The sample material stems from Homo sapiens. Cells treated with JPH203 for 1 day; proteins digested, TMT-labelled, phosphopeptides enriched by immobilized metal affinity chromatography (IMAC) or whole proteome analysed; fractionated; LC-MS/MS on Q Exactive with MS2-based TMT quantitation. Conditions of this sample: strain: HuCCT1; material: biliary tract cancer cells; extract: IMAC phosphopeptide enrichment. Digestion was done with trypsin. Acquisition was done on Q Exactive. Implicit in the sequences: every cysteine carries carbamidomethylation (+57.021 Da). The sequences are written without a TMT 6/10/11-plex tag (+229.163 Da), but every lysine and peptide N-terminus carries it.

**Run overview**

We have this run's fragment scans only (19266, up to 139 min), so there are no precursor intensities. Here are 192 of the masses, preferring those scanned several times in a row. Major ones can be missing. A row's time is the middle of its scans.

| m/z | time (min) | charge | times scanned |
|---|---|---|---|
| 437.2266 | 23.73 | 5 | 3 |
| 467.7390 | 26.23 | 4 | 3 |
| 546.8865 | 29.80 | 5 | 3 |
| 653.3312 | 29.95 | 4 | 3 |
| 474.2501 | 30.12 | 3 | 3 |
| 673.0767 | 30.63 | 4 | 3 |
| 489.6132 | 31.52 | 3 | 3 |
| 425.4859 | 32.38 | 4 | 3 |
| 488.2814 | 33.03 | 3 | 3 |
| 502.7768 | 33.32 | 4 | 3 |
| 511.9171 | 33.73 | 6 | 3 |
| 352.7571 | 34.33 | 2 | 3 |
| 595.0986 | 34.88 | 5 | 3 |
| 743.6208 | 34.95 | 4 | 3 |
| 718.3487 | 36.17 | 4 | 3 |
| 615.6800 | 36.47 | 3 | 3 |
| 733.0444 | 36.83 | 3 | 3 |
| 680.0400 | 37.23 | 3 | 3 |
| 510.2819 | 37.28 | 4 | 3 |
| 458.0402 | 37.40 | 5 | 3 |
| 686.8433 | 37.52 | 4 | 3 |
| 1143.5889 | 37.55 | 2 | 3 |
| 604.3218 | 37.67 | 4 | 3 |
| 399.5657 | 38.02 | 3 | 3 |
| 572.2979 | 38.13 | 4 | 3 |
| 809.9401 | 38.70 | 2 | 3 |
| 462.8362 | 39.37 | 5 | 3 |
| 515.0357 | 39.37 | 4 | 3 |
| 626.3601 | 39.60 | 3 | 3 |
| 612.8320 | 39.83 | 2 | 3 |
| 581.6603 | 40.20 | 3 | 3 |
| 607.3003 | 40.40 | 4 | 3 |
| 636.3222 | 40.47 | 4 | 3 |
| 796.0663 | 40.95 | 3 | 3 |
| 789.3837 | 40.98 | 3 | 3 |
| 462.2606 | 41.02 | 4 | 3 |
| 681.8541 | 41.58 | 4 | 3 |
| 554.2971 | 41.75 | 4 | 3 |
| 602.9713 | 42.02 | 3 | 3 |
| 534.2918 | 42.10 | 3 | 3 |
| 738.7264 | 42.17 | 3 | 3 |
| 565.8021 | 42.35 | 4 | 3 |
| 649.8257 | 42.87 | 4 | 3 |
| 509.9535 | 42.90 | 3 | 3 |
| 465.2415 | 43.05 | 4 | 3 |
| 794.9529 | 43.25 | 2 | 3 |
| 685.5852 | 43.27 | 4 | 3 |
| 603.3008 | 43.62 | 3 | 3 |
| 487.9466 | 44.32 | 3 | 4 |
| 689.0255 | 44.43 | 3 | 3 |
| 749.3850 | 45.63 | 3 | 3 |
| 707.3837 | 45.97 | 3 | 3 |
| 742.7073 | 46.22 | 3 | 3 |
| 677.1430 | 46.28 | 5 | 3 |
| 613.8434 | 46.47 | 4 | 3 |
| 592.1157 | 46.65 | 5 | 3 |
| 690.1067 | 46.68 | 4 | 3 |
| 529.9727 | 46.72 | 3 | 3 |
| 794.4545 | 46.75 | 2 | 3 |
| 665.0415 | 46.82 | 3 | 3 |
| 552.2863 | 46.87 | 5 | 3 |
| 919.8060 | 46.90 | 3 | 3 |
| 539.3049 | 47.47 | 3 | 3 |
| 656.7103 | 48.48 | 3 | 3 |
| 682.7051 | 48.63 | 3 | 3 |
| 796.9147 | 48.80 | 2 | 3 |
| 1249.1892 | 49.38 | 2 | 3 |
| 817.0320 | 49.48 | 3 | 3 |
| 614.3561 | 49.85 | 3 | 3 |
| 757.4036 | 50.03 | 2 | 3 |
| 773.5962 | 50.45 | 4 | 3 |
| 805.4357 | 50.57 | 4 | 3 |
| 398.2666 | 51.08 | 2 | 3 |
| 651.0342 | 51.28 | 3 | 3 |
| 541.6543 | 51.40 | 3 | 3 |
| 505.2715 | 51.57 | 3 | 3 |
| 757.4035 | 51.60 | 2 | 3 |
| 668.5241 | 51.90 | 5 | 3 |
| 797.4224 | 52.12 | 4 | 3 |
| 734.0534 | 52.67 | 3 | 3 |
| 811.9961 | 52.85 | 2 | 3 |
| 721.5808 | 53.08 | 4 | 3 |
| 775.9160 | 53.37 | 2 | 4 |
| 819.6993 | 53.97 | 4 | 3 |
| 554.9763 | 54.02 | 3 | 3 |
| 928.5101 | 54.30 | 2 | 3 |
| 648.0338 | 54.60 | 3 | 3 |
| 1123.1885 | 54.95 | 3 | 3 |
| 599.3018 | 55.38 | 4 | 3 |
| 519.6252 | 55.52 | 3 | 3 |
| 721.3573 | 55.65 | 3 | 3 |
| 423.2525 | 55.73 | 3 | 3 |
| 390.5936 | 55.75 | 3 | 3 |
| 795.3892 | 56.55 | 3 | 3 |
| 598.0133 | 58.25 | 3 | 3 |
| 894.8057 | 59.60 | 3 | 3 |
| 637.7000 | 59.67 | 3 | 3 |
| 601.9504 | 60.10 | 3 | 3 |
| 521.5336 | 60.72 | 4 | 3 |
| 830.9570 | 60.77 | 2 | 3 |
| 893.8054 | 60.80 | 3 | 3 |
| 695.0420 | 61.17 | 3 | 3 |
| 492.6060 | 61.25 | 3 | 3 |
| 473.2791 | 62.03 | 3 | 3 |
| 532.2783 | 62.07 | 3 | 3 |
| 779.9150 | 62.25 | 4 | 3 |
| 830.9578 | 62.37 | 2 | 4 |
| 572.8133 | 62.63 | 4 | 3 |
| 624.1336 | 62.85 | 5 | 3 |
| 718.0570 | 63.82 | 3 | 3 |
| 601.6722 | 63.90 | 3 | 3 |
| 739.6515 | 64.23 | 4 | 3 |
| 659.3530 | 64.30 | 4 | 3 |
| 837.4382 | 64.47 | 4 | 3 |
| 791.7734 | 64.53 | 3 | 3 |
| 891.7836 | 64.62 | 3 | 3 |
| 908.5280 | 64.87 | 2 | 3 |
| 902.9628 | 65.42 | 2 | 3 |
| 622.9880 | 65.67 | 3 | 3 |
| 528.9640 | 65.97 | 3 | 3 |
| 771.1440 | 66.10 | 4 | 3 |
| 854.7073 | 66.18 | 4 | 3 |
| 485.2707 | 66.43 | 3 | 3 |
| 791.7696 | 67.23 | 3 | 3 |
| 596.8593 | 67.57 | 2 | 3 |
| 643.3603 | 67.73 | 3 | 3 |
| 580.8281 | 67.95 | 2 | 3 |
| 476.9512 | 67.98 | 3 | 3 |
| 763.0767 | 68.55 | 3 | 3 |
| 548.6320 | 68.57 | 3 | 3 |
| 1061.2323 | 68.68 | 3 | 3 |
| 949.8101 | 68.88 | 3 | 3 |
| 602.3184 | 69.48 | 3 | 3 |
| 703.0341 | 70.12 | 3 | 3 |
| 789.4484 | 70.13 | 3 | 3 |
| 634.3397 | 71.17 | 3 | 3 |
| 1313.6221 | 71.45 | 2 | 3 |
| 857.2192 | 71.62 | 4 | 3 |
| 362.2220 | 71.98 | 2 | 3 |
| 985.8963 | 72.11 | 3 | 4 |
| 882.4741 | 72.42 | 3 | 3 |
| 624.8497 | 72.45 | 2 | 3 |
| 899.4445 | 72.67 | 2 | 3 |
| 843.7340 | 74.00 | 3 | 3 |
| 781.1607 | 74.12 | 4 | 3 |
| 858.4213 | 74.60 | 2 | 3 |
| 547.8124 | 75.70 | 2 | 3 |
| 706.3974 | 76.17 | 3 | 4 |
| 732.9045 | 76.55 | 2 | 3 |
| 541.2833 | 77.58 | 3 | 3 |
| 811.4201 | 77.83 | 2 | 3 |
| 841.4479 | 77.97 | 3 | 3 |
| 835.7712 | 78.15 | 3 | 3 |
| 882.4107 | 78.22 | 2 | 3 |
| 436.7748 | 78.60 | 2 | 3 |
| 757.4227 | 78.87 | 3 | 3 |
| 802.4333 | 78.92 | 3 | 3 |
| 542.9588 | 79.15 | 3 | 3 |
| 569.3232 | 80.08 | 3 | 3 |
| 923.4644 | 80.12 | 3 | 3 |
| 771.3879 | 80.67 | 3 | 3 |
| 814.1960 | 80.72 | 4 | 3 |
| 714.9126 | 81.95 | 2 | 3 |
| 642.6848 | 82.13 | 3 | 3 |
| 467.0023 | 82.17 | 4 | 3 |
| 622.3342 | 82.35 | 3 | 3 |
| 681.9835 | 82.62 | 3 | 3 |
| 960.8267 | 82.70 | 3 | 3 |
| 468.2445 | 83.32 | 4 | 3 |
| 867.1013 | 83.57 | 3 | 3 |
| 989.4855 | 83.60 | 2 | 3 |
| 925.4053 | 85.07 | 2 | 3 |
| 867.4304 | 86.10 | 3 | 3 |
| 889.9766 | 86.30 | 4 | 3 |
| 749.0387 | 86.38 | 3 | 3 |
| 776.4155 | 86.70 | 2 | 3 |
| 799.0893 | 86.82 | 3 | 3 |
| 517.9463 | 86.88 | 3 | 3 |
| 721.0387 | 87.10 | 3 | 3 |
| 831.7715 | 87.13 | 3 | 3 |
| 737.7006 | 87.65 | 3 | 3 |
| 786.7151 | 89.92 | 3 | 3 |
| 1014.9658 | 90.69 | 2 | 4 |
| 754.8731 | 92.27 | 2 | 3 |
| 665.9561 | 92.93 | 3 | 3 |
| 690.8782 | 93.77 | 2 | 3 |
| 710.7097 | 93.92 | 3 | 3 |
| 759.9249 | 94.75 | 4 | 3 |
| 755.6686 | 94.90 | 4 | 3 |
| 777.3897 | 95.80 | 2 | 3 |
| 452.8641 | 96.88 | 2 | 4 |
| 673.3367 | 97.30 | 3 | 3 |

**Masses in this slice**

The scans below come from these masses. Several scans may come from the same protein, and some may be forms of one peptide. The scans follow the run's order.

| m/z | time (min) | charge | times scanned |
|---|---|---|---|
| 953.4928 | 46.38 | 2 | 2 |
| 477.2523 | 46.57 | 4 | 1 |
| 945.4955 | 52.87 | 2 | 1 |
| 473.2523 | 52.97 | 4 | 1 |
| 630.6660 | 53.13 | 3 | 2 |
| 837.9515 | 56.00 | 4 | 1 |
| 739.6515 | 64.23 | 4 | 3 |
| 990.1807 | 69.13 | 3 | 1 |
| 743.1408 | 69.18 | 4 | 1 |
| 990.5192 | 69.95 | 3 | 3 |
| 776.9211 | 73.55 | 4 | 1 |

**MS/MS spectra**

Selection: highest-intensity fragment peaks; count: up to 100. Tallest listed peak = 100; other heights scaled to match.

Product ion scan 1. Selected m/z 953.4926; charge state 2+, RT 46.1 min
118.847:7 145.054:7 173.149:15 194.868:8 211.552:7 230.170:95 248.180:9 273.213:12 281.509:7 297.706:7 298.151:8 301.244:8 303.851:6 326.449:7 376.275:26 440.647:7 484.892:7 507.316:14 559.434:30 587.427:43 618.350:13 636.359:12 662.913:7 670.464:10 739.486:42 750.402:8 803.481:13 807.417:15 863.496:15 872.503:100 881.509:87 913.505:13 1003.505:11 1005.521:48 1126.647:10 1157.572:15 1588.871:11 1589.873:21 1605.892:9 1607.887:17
Peptide call: KM(ox)S(ph)PTGNEMK [0.99]
Peak assignments: 376.275 -> y1, 507.316 -> y2, 636.359 -> y3, 750.402 -> y4, 807.417 -> y5, 1005.521 -> y7, 587.427 -> b1, 618.350 -> y3-H2O, 670.464 -> b2-CH4SO, 803.481 -> b3-H3PO4, 559.434 -> a1, 230.170 -> whole tag

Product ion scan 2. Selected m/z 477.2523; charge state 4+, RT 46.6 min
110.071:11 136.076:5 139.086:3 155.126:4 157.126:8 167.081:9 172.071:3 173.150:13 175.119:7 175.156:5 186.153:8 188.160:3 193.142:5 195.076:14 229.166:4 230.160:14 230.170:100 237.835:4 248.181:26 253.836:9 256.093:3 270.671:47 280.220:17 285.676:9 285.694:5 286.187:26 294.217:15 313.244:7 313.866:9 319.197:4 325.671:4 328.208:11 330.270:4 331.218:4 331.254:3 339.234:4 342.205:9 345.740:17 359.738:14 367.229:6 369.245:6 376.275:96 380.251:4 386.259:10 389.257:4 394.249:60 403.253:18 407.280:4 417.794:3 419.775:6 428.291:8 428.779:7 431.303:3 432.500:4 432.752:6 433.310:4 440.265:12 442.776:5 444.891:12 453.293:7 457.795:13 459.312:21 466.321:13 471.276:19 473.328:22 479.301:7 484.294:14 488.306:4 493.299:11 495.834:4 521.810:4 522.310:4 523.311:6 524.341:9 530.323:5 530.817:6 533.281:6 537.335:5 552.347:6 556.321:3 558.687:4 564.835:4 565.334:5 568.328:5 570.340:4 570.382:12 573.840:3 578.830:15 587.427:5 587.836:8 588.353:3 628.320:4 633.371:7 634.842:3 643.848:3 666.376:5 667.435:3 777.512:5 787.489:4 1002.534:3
Peptide call: KMS(ph)PTGNEM(ox)K [0.98]
Peak assignments: 376.275 -> y1, 523.311 -> y2, 587.427 -> b1, 294.217 -> b1++, 359.738 -> b2++, 459.312 -> y2-CH4SO, 588.353 -> y3-CH4SO, 787.489 -> b3-H3PO4, 394.249 -> b3-H3PO4++, 442.776 -> b4-H3PO4++, 493.299 -> b5-H3PO4++, 533.281 -> b5-H2O++, 521.810 -> b6-H3PO4++, 578.830 -> b7-H3PO4++, 230.170 -> whole tag, 522.310 -> b6-H3PO4++ isotope

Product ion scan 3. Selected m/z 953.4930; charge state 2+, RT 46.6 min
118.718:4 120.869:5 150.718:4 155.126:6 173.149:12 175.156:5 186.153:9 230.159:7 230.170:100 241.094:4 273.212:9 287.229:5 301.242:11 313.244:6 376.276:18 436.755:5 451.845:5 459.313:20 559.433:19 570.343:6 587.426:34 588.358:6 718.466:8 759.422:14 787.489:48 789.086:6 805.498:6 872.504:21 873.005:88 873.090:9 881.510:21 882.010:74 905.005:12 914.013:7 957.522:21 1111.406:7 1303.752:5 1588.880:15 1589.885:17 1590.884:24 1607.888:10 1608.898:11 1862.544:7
Peptide call: KMSPT(ph)GNEM(ox)K [0.70]; KMS(ph)PTGNEM(ox)K [0.20]
Peak assignments (top candidate): 376.276 -> y1, 587.426 -> b1, 718.466 -> b2, 805.498 -> b3, 459.313 -> y2-CH4SO, 588.358 -> y3-CH4SO, 759.422 -> y5-CH4SO, 787.489 -> b3-H2O, 559.433 -> a1, 230.170 -> whole tag

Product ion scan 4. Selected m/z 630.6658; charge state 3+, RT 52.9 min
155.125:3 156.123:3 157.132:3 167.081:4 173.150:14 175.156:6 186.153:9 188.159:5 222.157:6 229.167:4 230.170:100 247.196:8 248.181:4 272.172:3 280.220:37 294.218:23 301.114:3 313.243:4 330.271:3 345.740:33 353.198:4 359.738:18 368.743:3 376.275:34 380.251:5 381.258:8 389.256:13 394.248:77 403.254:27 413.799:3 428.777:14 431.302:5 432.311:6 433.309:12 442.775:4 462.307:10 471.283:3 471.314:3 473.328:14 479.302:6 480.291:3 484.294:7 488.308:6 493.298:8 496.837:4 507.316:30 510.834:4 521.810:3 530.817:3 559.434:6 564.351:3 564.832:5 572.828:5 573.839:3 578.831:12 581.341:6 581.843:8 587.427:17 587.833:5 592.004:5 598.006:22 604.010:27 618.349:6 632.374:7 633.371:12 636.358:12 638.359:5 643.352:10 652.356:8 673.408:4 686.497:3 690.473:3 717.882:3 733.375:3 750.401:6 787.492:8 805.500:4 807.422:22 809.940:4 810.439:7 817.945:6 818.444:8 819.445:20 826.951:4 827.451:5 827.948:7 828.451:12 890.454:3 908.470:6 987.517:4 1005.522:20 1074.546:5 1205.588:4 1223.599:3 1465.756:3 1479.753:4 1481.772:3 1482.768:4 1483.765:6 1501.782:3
Relative to scan 1, the neutral mass is about 16.00 Da lighter. The peaks in common include scan 1's b1, y1, y2, y3, y4, y5 and y7.
Peptide call: KMS(ph)PTGNEMK [0.99]
Peak assignments: 376.275 -> y1, 507.316 -> y2, 636.358 -> y3, 750.401 -> y4, 807.422 -> y5, 908.470 -> y6, 1005.522 -> y7, 587.427 -> b1, 294.218 -> b1++, 359.738 -> b2++, 618.349 -> y3-H2O, 733.375 -> y4-NH3, 890.454 -> y6-H2O, 987.517 -> y7-H2O, 1074.546 -> y8-H3PO4, 1205.588 -> y9-H3PO4, 787.492 -> b3-H3PO4, 394.248 -> b3-H3PO4++, 442.775 -> b4-H3PO4++, 493.298 -> b5-H3PO4++, 521.810 -> b6-H3PO4++, 578.831 -> b7-H3PO4++, 643.352 -> b8-H3PO4++, 559.434 -> a1, 690.473 -> a2, 598.006 -> prec-H3PO4+++, 301.114 -> int. GNE, 230.170 -> whole tag

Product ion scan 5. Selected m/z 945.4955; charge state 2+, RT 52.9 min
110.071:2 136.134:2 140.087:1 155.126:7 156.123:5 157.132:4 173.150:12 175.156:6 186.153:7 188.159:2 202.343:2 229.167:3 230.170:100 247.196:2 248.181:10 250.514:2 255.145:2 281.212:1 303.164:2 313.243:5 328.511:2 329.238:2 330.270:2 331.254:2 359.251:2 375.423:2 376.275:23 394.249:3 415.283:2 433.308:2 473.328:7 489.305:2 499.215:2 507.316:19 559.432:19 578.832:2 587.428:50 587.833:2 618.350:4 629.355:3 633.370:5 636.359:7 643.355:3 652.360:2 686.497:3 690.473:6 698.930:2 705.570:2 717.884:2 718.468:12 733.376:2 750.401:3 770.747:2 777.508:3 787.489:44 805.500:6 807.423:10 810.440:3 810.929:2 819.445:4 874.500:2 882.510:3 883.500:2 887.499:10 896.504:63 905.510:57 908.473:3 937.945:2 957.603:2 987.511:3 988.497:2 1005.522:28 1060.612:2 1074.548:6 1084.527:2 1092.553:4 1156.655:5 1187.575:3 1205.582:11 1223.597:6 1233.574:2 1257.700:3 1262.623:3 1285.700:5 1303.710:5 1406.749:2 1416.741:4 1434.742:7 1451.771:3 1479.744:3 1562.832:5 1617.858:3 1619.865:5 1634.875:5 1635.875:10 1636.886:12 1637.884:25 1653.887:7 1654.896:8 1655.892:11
Same neutral mass as scan 4, in a different charge state and at about the same time. Recurring here: scan 4's b1, y1, y2, y3, y4, y5, y6 and y7.
Peptide call: KMS(ph)PTGNEMK [0.99]
Peak assignments: 376.275 -> y1, 507.316 -> y2, 636.359 -> y3, 750.401 -> y4, 807.423 -> y5, 908.473 -> y6, 1005.522 -> y7, 587.428 -> b1, 718.468 -> b2, 359.251 -> y1-NH3, 489.305 -> y2-H2O, 618.350 -> y3-H2O, 733.376 -> y4-NH3, 987.511 -> y7-H2O, 988.497 -> y7-NH3, 1074.548 -> y8-H3PO4, 1205.582 -> y9-H3PO4, 787.489 -> b3-H3PO4, 1156.655 -> b7-H3PO4, 578.832 -> b7-H3PO4++, 1285.700 -> b8-H3PO4, 643.355 -> b8-H3PO4++, 1416.741 -> b9-H3PO4, 559.432 -> a1, 690.473 -> a2, 896.504 -> prec-H3PO4++, 499.215 -> int. PTGNE, 230.170 -> whole tag

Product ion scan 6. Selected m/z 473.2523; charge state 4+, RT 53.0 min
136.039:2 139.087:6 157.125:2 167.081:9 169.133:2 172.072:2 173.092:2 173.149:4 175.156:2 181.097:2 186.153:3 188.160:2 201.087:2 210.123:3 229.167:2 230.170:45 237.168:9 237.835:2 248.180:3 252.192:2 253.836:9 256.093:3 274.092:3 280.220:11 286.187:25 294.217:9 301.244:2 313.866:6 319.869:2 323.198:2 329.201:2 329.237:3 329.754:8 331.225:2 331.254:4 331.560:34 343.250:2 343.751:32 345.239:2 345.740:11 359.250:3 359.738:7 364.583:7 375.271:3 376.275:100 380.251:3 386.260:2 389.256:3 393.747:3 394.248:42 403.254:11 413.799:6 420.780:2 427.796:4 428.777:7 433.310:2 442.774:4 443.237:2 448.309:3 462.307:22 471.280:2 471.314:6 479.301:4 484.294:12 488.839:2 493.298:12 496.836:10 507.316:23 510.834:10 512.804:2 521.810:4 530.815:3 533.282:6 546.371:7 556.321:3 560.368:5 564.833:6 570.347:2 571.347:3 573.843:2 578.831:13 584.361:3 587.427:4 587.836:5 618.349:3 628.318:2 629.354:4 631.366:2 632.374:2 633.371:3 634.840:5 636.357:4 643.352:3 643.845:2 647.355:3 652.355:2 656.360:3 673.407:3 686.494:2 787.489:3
Same neutral mass as scan 5, in a different charge state and at about the same time. Shared peaks include scan 5's b1, y1, y2 and y3.
Peptide call: KMS(ph)PTGNEMK [0.99]
Peak assignments: 376.275 -> y1, 507.316 -> y2, 636.357 -> y3, 587.427 -> b1, 294.217 -> b1++, 359.738 -> b2++, 443.237 -> b3++, 359.250 -> y1-NH3, 618.349 -> y3-H2O, 787.489 -> b3-H3PO4, 394.248 -> b3-H3PO4++, 442.774 -> b4-H3PO4++, 493.298 -> b5-H3PO4++, 533.282 -> b5-H2O++, 521.810 -> b6-H3PO4++, 578.831 -> b7-H3PO4++, 643.352 -> b8-H3PO4++, 230.170 -> whole tag

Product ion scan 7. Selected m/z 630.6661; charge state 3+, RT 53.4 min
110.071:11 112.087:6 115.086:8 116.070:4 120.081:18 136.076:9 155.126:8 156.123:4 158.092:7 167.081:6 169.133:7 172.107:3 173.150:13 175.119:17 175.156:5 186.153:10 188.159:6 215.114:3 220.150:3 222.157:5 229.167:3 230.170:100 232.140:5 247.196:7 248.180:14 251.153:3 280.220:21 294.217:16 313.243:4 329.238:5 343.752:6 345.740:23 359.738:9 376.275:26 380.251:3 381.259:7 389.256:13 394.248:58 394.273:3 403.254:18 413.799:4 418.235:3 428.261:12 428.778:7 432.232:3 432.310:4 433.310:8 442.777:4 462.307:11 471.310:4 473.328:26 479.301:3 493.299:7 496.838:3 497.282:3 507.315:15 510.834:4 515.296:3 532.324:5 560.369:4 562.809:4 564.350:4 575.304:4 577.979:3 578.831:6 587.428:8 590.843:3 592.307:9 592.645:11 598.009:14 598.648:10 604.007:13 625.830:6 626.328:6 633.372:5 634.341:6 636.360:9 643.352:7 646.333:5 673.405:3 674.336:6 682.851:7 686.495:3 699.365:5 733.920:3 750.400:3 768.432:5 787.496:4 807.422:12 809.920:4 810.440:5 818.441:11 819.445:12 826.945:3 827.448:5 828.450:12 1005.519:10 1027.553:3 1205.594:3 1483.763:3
The same neutral mass as scan 5, at another charge. Recurring here: scan 5's b1, y1, y2, y3, y4, y5 and y7.
Peptide call: KMS(ph)PTGNEMK [0.99]
Peak assignments: 376.275 -> y1, 507.315 -> y2, 636.360 -> y3, 750.400 -> y4, 807.422 -> y5, 1005.519 -> y7, 587.428 -> b1, 294.217 -> b1++, 359.738 -> b2++, 1205.594 -> y9-H3PO4, 787.496 -> b3-H3PO4, 394.248 -> b3-H3PO4++, 442.777 -> b4-H3PO4++, 493.299 -> b5-H3PO4++, 578.831 -> b7-H3PO4++, 643.352 -> b8-H3PO4++, 598.009 -> prec-H3PO4+++, 230.170 -> whole tag

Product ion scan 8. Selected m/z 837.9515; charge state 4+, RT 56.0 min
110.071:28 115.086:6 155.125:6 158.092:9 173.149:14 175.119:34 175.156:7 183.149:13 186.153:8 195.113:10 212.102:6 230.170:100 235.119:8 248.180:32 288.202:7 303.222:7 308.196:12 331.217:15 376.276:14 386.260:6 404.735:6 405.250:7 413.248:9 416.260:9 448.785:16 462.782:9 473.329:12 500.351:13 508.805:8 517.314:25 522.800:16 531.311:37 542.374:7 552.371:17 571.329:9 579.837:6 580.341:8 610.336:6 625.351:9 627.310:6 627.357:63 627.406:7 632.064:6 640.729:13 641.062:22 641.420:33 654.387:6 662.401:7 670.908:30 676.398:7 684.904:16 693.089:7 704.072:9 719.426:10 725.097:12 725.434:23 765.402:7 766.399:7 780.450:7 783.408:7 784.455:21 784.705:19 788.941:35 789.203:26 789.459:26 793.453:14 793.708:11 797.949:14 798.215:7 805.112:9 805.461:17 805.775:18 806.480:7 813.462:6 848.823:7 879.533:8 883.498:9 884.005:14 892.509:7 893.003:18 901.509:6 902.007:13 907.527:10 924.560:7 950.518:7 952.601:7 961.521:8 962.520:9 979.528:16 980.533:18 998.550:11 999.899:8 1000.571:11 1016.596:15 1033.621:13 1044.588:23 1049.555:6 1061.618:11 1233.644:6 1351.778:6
Peptide call: RREPGVHPPIPPKPSS(ph)PVSS(ph)PNQLR selected as M+1 [0.60]; RREPGVHPPIPPKPS(ph)SPVSS(ph)PNQLR selected as M+1 [0.15]; RREPGVHPPIPPKPSS(ph)PVS(ph)SPNQLR selected as M+1 [0.15]
Peak assignments (top candidate): 175.119 -> y1, 288.202 -> y2, 416.260 -> y3, 627.357 -> y5, 542.374 -> b2, 413.248 -> b5++, 924.560 -> b6, 462.782 -> b6++, 1061.618 -> b7, 531.311 -> b7++, 579.837 -> b8++, 684.904 -> b10++, 640.729 -> b13+++, 158.092 -> y1-NH3, 610.336 -> y5-NH3, 783.408 -> y7-H3PO4, 979.528 -> y9-H3PO4, 654.387 -> b3-NH3, 404.735 -> b5-NH3++, 907.527 -> b6-NH3, 1044.588 -> b7-NH3, 522.800 -> b7-NH3++, 571.329 -> b8-NH3++, 1351.778 -> b10-NH3, 676.398 -> b10-NH3++, 1033.621 -> a7, 308.196 -> int. PPI, 405.250 -> int. PPIP, 552.371 -> int. PPK, 110.071 -> H immonium, 230.170 -> whole tag, 580.341 -> b8++ isotope, 641.062 -> b13+++ isotope, 980.533 -> y9-H3PO4 isotope

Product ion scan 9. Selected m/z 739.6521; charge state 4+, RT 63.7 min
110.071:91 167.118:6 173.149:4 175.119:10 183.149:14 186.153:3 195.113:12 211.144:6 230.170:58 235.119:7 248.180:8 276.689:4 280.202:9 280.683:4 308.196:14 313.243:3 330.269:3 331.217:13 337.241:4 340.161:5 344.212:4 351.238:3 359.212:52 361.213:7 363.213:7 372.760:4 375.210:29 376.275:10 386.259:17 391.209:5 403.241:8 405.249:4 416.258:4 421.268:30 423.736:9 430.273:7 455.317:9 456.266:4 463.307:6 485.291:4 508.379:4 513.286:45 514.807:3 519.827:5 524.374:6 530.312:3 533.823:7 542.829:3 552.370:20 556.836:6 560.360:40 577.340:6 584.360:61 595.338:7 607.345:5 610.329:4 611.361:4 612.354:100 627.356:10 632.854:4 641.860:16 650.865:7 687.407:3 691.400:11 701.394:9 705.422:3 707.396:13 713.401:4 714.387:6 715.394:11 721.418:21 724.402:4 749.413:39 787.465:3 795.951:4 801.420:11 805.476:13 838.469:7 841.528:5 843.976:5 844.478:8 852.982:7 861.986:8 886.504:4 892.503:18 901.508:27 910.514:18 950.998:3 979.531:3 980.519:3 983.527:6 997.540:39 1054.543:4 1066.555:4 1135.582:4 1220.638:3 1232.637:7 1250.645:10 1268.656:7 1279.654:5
Peptide call: EPGVHPPIPPKPSS(ph)PVSSPNQLR [0.90]; EPGVHPPIPPKPS(ph)SPVSSPNQLR [0.10]
Peak assignments (top candidate): 175.119 -> y1, 416.258 -> y3, 627.356 -> y5, 714.387 -> y6, 801.420 -> y7, 997.540 -> y9, 359.212 -> b1, 456.266 -> b2, 513.286 -> b3, 612.354 -> b4, 749.413 -> b5, 375.210 -> b5++, 423.736 -> b6++, 610.329 -> y5-NH3, 979.531 -> y9-H2O, 980.519 -> y9-NH3, 1066.555 -> y10-H3PO4, 852.982 -> y14-H3PO4++, 901.508 -> y15-H3PO4++, 331.217 -> a1, 485.291 -> a3, 584.360 -> a4, 721.418 -> a5, 167.118 -> int. PP-CO, 183.149 -> int. PI-CO, 195.113 -> int. PP, 211.144 -> int. PI, 235.119 -> int. HP, 308.196 -> int. PPI, 340.161 -> int. PNQ, 391.209 -> int. PGVH, 405.249 -> int. PPIP, 455.317 -> int. PK, 552.370 -> int. PPK, 110.071 -> H immonium, 230.170 -> whole tag

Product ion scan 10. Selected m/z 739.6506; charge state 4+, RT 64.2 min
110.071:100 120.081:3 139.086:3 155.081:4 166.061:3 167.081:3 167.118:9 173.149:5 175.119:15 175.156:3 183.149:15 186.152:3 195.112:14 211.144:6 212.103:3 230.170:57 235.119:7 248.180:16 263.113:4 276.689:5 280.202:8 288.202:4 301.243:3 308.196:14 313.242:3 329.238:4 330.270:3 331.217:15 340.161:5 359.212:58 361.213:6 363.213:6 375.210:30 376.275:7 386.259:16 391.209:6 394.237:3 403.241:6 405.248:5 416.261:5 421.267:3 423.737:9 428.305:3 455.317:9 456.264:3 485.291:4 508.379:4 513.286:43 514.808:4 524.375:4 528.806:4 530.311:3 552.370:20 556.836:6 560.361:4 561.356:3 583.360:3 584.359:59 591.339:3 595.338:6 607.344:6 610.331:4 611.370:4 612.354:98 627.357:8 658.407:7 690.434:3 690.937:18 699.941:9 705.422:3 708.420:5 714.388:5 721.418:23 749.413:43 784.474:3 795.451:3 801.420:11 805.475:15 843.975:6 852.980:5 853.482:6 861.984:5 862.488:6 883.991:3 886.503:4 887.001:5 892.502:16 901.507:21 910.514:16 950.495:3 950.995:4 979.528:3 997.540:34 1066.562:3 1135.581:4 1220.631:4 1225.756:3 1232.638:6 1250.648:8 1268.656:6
Same precursor as scan 9. Shared peaks include that scan's b5++, b6++, y1, y3, y5, y6, y7 and y9.
Peptide call: EPGVHPPIPPKPSS(ph)PVSSPNQLR [0.90]; EPGVHPPIPPKPS(ph)SPVSSPNQLR [0.10]
Peak assignments (top candidate): 175.119 -> y1, 288.202 -> y2, 416.261 -> y3, 627.357 -> y5, 714.388 -> y6, 801.420 -> y7, 997.540 -> y9, 950.495 -> y15++, 359.212 -> b1, 456.264 -> b2, 513.286 -> b3, 612.354 -> b4, 749.413 -> b5, 375.210 -> b5++, 423.737 -> b6++, 528.806 -> b8++, 610.331 -> y5-NH3, 979.528 -> y9-H2O, 1066.562 -> y10-H3PO4, 852.980 -> y14-H3PO4++, 901.507 -> y15-H3PO4++, 331.217 -> a1, 485.291 -> a3, 584.359 -> a4, 721.418 -> a5, 155.081 -> int. PG, 167.118 -> int. PP-CO, 183.149 -> int. PI-CO, 195.112 -> int. PP, 211.144 -> int. PI, 212.103 -> int. PN, 235.119 -> int. HP, 308.196 -> int. PPI, 340.161 -> int. PNQ, 391.209 -> int. PGVH, 405.248 -> int. PPIP, 455.317 -> int. PK, 552.370 -> int. PPK, 110.071 -> H immonium, 230.170 -> whole tag, 853.482 -> y14-H3PO4++ isotope, 950.995 -> y15++ isotope

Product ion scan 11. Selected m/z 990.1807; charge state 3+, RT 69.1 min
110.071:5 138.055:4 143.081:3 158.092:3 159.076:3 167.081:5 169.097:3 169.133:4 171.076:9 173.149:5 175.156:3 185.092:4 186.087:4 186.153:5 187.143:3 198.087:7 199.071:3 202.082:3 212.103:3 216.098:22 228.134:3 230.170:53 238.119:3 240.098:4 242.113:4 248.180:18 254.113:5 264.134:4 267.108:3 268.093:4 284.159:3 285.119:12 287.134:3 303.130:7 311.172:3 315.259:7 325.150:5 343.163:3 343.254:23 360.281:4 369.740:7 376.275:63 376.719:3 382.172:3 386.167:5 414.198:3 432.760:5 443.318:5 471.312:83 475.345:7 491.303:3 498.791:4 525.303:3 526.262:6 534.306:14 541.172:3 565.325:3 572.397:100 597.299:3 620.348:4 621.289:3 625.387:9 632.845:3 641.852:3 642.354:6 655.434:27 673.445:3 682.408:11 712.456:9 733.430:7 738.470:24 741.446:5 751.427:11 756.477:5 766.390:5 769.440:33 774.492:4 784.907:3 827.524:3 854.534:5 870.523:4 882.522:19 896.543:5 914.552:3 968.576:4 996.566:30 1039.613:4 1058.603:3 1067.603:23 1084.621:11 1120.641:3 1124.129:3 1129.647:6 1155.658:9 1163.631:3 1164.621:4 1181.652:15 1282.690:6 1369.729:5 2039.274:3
Peptide call: LQPGGSLNANTS(ph)NTIASTSATTPVK [0.50]; LQPGGSLNANTSNT(ph)IASTSATTPVK [0.35]; LQPGGSLNANTSNTIASTS(ph)ATTPVK [0.05]
Peak assignments (top candidate): 376.275 -> y1, 475.345 -> y2, 572.397 -> y3, 673.445 -> y4, 774.492 -> y5, 1120.641 -> y9, 343.254 -> b1, 471.312 -> b2, 625.387 -> b4, 682.408 -> b5, 769.440 -> b6, 882.522 -> b7, 996.566 -> b8, 1067.603 -> b9, 1181.652 -> b10, 1282.690 -> b11, 655.434 -> y4-H2O, 756.477 -> y5-H2O, 827.524 -> y6-H2O, 914.552 -> y7-H2O, 751.427 -> b6-H2O, 1163.631 -> b10-H2O, 1164.621 -> b10-NH3, 315.259 -> a1, 443.318 -> a2, 741.446 -> a6, 854.534 -> a7, 968.576 -> a8, 1039.613 -> a9, 158.092 -> int. NA-CO, 159.076 -> int. AS, 186.087 -> int. NA, 198.087 -> int. NT-H2O, 202.082 -> int. GGS, 212.103 -> int. PGG, 216.098 -> int. NT, 228.134 -> int. LN, 287.134 -> int. ANT, 526.262 -> int. PGGSLN, 230.170 -> whole tag

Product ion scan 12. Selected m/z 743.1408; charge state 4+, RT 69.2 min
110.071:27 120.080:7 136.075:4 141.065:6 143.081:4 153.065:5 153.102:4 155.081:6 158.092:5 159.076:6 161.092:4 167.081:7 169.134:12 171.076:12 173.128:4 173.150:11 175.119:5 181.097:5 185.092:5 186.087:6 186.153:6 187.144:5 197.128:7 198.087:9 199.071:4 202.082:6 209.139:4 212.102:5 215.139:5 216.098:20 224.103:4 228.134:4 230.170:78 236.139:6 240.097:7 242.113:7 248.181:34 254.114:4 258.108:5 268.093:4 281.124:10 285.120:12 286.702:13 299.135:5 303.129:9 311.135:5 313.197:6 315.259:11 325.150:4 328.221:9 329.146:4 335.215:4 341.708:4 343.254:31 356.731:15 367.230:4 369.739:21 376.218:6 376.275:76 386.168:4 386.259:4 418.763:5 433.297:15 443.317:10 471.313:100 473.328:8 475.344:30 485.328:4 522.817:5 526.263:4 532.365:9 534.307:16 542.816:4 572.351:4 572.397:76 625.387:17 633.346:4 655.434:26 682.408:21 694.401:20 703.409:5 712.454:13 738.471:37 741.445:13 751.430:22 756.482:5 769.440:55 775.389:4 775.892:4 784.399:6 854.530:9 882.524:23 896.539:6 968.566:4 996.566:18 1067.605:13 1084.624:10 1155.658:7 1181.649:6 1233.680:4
Peptide call: LQPGGSLNANTSNTIASTSATT(ph)PVK selected as M+1 [0.75]; LQPGGSLNANTS(ph)NTIASTSATTPVK selected as M+1 [0.10]; LQPGGSLNANTS(ph)N(deam)TIASTSATTPVK [0.05]
Peak assignments (top candidate): 376.275 -> y1, 475.344 -> y2, 572.397 -> y3, 286.702 -> y3++, 343.254 -> b1, 471.313 -> b2, 625.387 -> b4, 682.408 -> b5, 769.440 -> b6, 882.524 -> b7, 996.566 -> b8, 1067.605 -> b9, 1181.649 -> b10, 655.434 -> y4-H3PO4, 328.221 -> y4-H3PO4++, 756.482 -> y5-H3PO4, 694.401 -> y12-H3PO4++, 751.430 -> b6-H2O, 315.259 -> a1, 443.317 -> a2, 741.445 -> a6, 854.530 -> a7, 968.566 -> a8, 141.065 -> int. AS-H2O, 155.081 -> int. PG, 158.092 -> int. NA-CO, 159.076 -> int. AS, 169.134 -> int. PV-CO, 186.087 -> int. NA, 187.144 -> int. TI-CO, 197.128 -> int. PV, 198.087 -> int. NT-H2O, 202.082 -> int. SN, 212.102 -> int. PGG, 215.139 -> int. TI, 216.098 -> int. NT, 228.134 -> int. LN, 285.120 -> int. NTS-H2O, 299.135 -> int. PGGS, 303.129 -> int. NTS, 526.263 -> int. PGGSLN, 230.170 -> whole tag

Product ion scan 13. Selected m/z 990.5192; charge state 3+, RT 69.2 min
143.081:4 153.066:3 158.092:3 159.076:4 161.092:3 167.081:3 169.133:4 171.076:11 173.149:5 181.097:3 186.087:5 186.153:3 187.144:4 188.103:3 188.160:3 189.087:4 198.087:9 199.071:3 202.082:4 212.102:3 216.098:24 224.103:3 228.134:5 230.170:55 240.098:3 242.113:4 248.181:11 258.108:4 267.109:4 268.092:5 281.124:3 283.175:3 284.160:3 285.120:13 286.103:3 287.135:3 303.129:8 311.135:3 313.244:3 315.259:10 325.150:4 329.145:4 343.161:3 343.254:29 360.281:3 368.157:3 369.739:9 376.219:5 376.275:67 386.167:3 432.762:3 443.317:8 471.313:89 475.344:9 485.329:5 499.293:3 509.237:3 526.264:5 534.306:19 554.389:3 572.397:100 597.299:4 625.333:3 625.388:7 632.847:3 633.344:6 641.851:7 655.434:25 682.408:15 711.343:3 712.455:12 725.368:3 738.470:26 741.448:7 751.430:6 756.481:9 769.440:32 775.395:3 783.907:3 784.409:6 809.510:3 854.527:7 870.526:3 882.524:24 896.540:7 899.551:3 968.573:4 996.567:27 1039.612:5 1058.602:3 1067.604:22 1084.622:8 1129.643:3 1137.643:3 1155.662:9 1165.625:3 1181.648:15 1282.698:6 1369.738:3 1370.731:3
Peptide call: LQPGGSLNANTSNTIASTSATT(ph)PVK selected as M+1 [0.90]
Peak assignments: 376.275 -> y1, 475.344 -> y2, 572.397 -> y3, 343.254 -> b1, 471.313 -> b2, 625.388 -> b4, 682.408 -> b5, 769.440 -> b6, 882.524 -> b7, 996.567 -> b8, 1067.604 -> b9, 1181.648 -> b10, 1282.698 -> b11, 1369.738 -> b12, 554.389 -> y3-H2O, 655.434 -> y4-H3PO4, 756.481 -> y5-H3PO4, 751.430 -> b6-H2O, 315.259 -> a1, 443.317 -> a2, 741.448 -> a6, 854.527 -> a7, 968.573 -> a8, 1039.612 -> a9, 158.092 -> int. NA-CO, 159.076 -> int. AS, 161.092 -> int. TS-CO, 171.076 -> int. TS-H2O, 186.087 -> int. NA, 188.103 -> int. NT-CO, 189.087 -> int. TS, 198.087 -> int. NT-H2O, 202.082 -> int. SN, 212.102 -> int. PGG, 216.098 -> int. NT, 228.134 -> int. LN, 285.120 -> int. NTS-H2O, 287.135 -> int. ANT, 303.129 -> int. NTS, 526.264 -> int. PGGSLN, 230.170 -> whole tag, 1370.731 -> b12 isotope

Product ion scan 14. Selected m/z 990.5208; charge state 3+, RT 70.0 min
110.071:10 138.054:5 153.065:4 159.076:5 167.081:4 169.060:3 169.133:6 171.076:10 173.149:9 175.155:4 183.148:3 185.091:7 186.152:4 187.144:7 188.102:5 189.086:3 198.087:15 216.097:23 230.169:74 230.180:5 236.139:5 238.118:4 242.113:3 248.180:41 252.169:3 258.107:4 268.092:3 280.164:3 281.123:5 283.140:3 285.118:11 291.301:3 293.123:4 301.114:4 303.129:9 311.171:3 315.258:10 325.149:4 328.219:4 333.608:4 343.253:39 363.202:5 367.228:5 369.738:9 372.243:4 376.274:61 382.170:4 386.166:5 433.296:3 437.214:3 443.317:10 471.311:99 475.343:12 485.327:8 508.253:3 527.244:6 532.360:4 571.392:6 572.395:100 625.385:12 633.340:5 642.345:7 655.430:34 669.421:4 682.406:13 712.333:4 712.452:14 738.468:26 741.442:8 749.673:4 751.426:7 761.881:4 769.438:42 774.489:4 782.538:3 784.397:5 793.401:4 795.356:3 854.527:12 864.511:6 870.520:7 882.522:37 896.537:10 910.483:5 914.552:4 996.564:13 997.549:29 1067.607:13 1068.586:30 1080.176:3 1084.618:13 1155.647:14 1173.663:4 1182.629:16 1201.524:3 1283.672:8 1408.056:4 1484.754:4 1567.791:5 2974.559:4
Peptide call: LQPGGSLN(deam)ANT(ph)SNTIASTSATTPVK [0.50]; LQPGGSLNAN(deam)T(ph)SNTIASTSATTPVK [0.40]
Peak assignments (top candidate): 376.274 -> y1, 475.343 -> y2, 572.395 -> y3, 774.489 -> y5, 343.253 -> b1, 471.311 -> b2, 625.385 -> b4, 682.406 -> b5, 769.438 -> b6, 882.522 -> b7, 997.549 -> b8, 1068.586 -> b9, 1182.629 -> b10, 655.430 -> y4-H2O, 328.219 -> y4-H2O++, 914.552 -> y7-H2O, 1173.663 -> y10-H2O, 751.426 -> b6-H2O, 864.511 -> b7-H2O, 1567.791 -> b14-H3PO4, 315.258 -> a1, 443.317 -> a2, 741.442 -> a6, 854.527 -> a7, 159.076 -> int. AS, 171.076 -> int. ST-H2O, 188.102 -> int. NT-CO, 189.086 -> int. ST, 198.087 -> int. NT-H2O, 216.097 -> int. NT, 283.140 -> int. QPG, 285.118 -> int. SNT-H2O, 301.114 -> int. N(deam)AN, 303.129 -> int. SNT, 527.244 -> int. PGGSLN(deam), 230.169 -> whole tag

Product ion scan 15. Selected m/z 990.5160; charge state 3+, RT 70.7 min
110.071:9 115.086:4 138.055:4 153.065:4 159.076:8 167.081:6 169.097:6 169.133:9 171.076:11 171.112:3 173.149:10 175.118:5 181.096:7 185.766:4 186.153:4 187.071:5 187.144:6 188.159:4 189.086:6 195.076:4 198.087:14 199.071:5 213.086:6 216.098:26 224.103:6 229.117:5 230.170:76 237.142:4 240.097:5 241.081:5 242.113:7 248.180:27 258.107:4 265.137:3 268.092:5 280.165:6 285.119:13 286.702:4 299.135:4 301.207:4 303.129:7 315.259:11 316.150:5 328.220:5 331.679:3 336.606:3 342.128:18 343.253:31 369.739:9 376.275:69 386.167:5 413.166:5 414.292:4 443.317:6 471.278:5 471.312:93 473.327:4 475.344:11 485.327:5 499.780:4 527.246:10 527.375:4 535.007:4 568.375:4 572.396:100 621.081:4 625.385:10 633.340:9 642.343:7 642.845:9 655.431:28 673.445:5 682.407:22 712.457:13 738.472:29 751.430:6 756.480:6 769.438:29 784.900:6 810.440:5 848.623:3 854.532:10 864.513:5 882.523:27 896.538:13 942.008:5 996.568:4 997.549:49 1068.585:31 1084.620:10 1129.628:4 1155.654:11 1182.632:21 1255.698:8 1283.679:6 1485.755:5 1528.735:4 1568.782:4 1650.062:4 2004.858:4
Peptide call: LQPGGSLN(deam)ANTSNT(ph)IASTSATTPVK [0.90]
Peak assignments: 376.275 -> y1, 475.344 -> y2, 572.396 -> y3, 286.702 -> y3++, 673.445 -> y4, 343.253 -> b1, 471.312 -> b2, 625.385 -> b4, 682.407 -> b5, 769.438 -> b6, 882.523 -> b7, 997.549 -> b8, 1068.585 -> b9, 1182.632 -> b10, 1283.679 -> b11, 655.431 -> y4-H2O, 328.220 -> y4-H2O++, 756.480 -> y5-H2O, 751.430 -> b6-H2O, 864.513 -> b7-H2O, 315.259 -> a1, 443.317 -> a2, 854.532 -> a7, 159.076 -> int. AS, 171.076 -> int. TS-H2O, 187.071 -> int. N(deam)A, 189.086 -> int. TS, 198.087 -> int. NT-H2O, 216.098 -> int. NT, 229.117 -> int. LN(deam), 285.119 -> int. NTS-H2O, 299.135 -> int. PGGS, 303.129 -> int. NTS, 316.150 -> int. SLN(deam), 527.246 -> int. PGGSLN(deam), 230.170 -> whole tag

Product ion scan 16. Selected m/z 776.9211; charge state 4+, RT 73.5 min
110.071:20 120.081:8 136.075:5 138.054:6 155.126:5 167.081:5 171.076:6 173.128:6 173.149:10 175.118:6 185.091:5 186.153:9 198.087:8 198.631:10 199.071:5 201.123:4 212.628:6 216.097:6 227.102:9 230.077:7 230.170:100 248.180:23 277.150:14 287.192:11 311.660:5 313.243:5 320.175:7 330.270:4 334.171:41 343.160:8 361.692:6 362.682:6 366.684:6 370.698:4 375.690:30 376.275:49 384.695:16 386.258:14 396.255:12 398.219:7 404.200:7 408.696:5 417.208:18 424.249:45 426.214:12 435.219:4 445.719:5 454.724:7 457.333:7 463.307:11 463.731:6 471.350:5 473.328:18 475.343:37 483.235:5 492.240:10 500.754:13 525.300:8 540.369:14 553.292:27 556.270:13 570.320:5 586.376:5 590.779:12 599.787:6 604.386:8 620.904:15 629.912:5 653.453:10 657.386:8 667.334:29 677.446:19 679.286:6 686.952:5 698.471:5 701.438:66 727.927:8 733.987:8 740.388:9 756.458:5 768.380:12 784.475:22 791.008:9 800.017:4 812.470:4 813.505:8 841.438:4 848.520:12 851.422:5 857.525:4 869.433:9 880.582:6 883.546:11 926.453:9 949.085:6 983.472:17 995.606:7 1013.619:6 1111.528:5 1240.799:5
Peptide call: GHENTTGGQSLDNLIKVT(ph)PEVK [0.99]
Peak assignments: 376.275 -> y1, 475.343 -> y2, 604.386 -> y3, 701.438 -> y4, 287.192 -> b1, 424.249 -> b2, 212.628 -> b2++, 553.292 -> b3, 277.150 -> b3++, 667.334 -> b4, 334.171 -> b4++, 768.380 -> b5, 384.695 -> b5++, 869.433 -> b6, 435.219 -> b6++, 926.453 -> b7, 463.731 -> b7++, 983.472 -> b8, 492.240 -> b8++, 1111.528 -> b9, 556.270 -> b9++, 599.787 -> b10++, 457.333 -> y2-H2O, 586.376 -> y3-H2O, 784.475 -> y5-H3PO4, 883.546 -> y6-H3PO4, 1240.799 -> y7-H3PO4, 620.904 -> y7-H3PO4++, 677.446 -> y8-H3PO4++, 733.987 -> y9-H3PO4++, 791.008 -> y10-H3PO4++, 848.520 -> y11-H3PO4++, 375.690 -> b5-H2O++, 851.422 -> b6-H2O, 426.214 -> b6-H2O++, 454.724 -> b7-H2O++, 483.235 -> b8-H2O++, 590.779 -> b10-H2O++, 396.255 -> a2, 525.300 -> a3, 740.388 -> a5, 841.438 -> a6, 173.128 -> int. SL-CO, 198.087 -> int. NT-H2O, 201.123 -> int. SL, 216.097 -> int. NT, 227.102 -> int. PE, 230.077 -> int. DN, 343.160 -> int. LDN, 471.350 -> int. IK, 698.471 -> int. NLIK, 110.071 -> H immonium, 230.170 -> whole tag

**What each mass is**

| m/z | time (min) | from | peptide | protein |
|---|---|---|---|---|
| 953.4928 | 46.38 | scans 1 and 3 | KM(ox)S(ph)PTGNEMK | SCEL |
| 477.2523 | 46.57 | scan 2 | KMS(ph)PTGNEM(ox)K | SCEL |
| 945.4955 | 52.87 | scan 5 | KMS(ph)PTGNEMK | SCEL |
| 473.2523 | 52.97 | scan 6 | KMS(ph)PTGNEMK | SCEL |
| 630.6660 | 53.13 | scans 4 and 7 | KMS(ph)PTGNEMK | SCEL |
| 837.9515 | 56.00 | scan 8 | RREPGVHPPIPPKPSS(ph)PVSS(ph)PNQLR selected as M+1 (site uncertain) | SCEL |
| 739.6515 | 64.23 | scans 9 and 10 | EPGVHPPIPPKPSS(ph)PVSSPNQLR (site uncertain) | SCEL |
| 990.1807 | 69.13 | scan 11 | LQPGGSLNANTS(ph)NTIASTSATTPVK (site uncertain) | SCEL |
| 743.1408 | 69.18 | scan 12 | LQPGGSLNANTSNTIASTSATT(ph)PVK selected as M+1 (modification uncertain) | SCEL |
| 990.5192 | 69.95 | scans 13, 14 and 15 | LQPGGSLN(deam)ANTSNT(ph)IASTSATTPVK | SCEL |
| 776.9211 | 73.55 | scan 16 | GHENTTGGQSLDNLIKVT(ph)PEVK | a variant or close relative of SCEL |

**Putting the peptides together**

- Scans 1, 2, 3, 4, 5, 6, 7, 8, 9, 10, 11, 12, 13, 14, 15 and 16: 5 peptides of Sciellin (SCEL, O95171) or of its close relatives.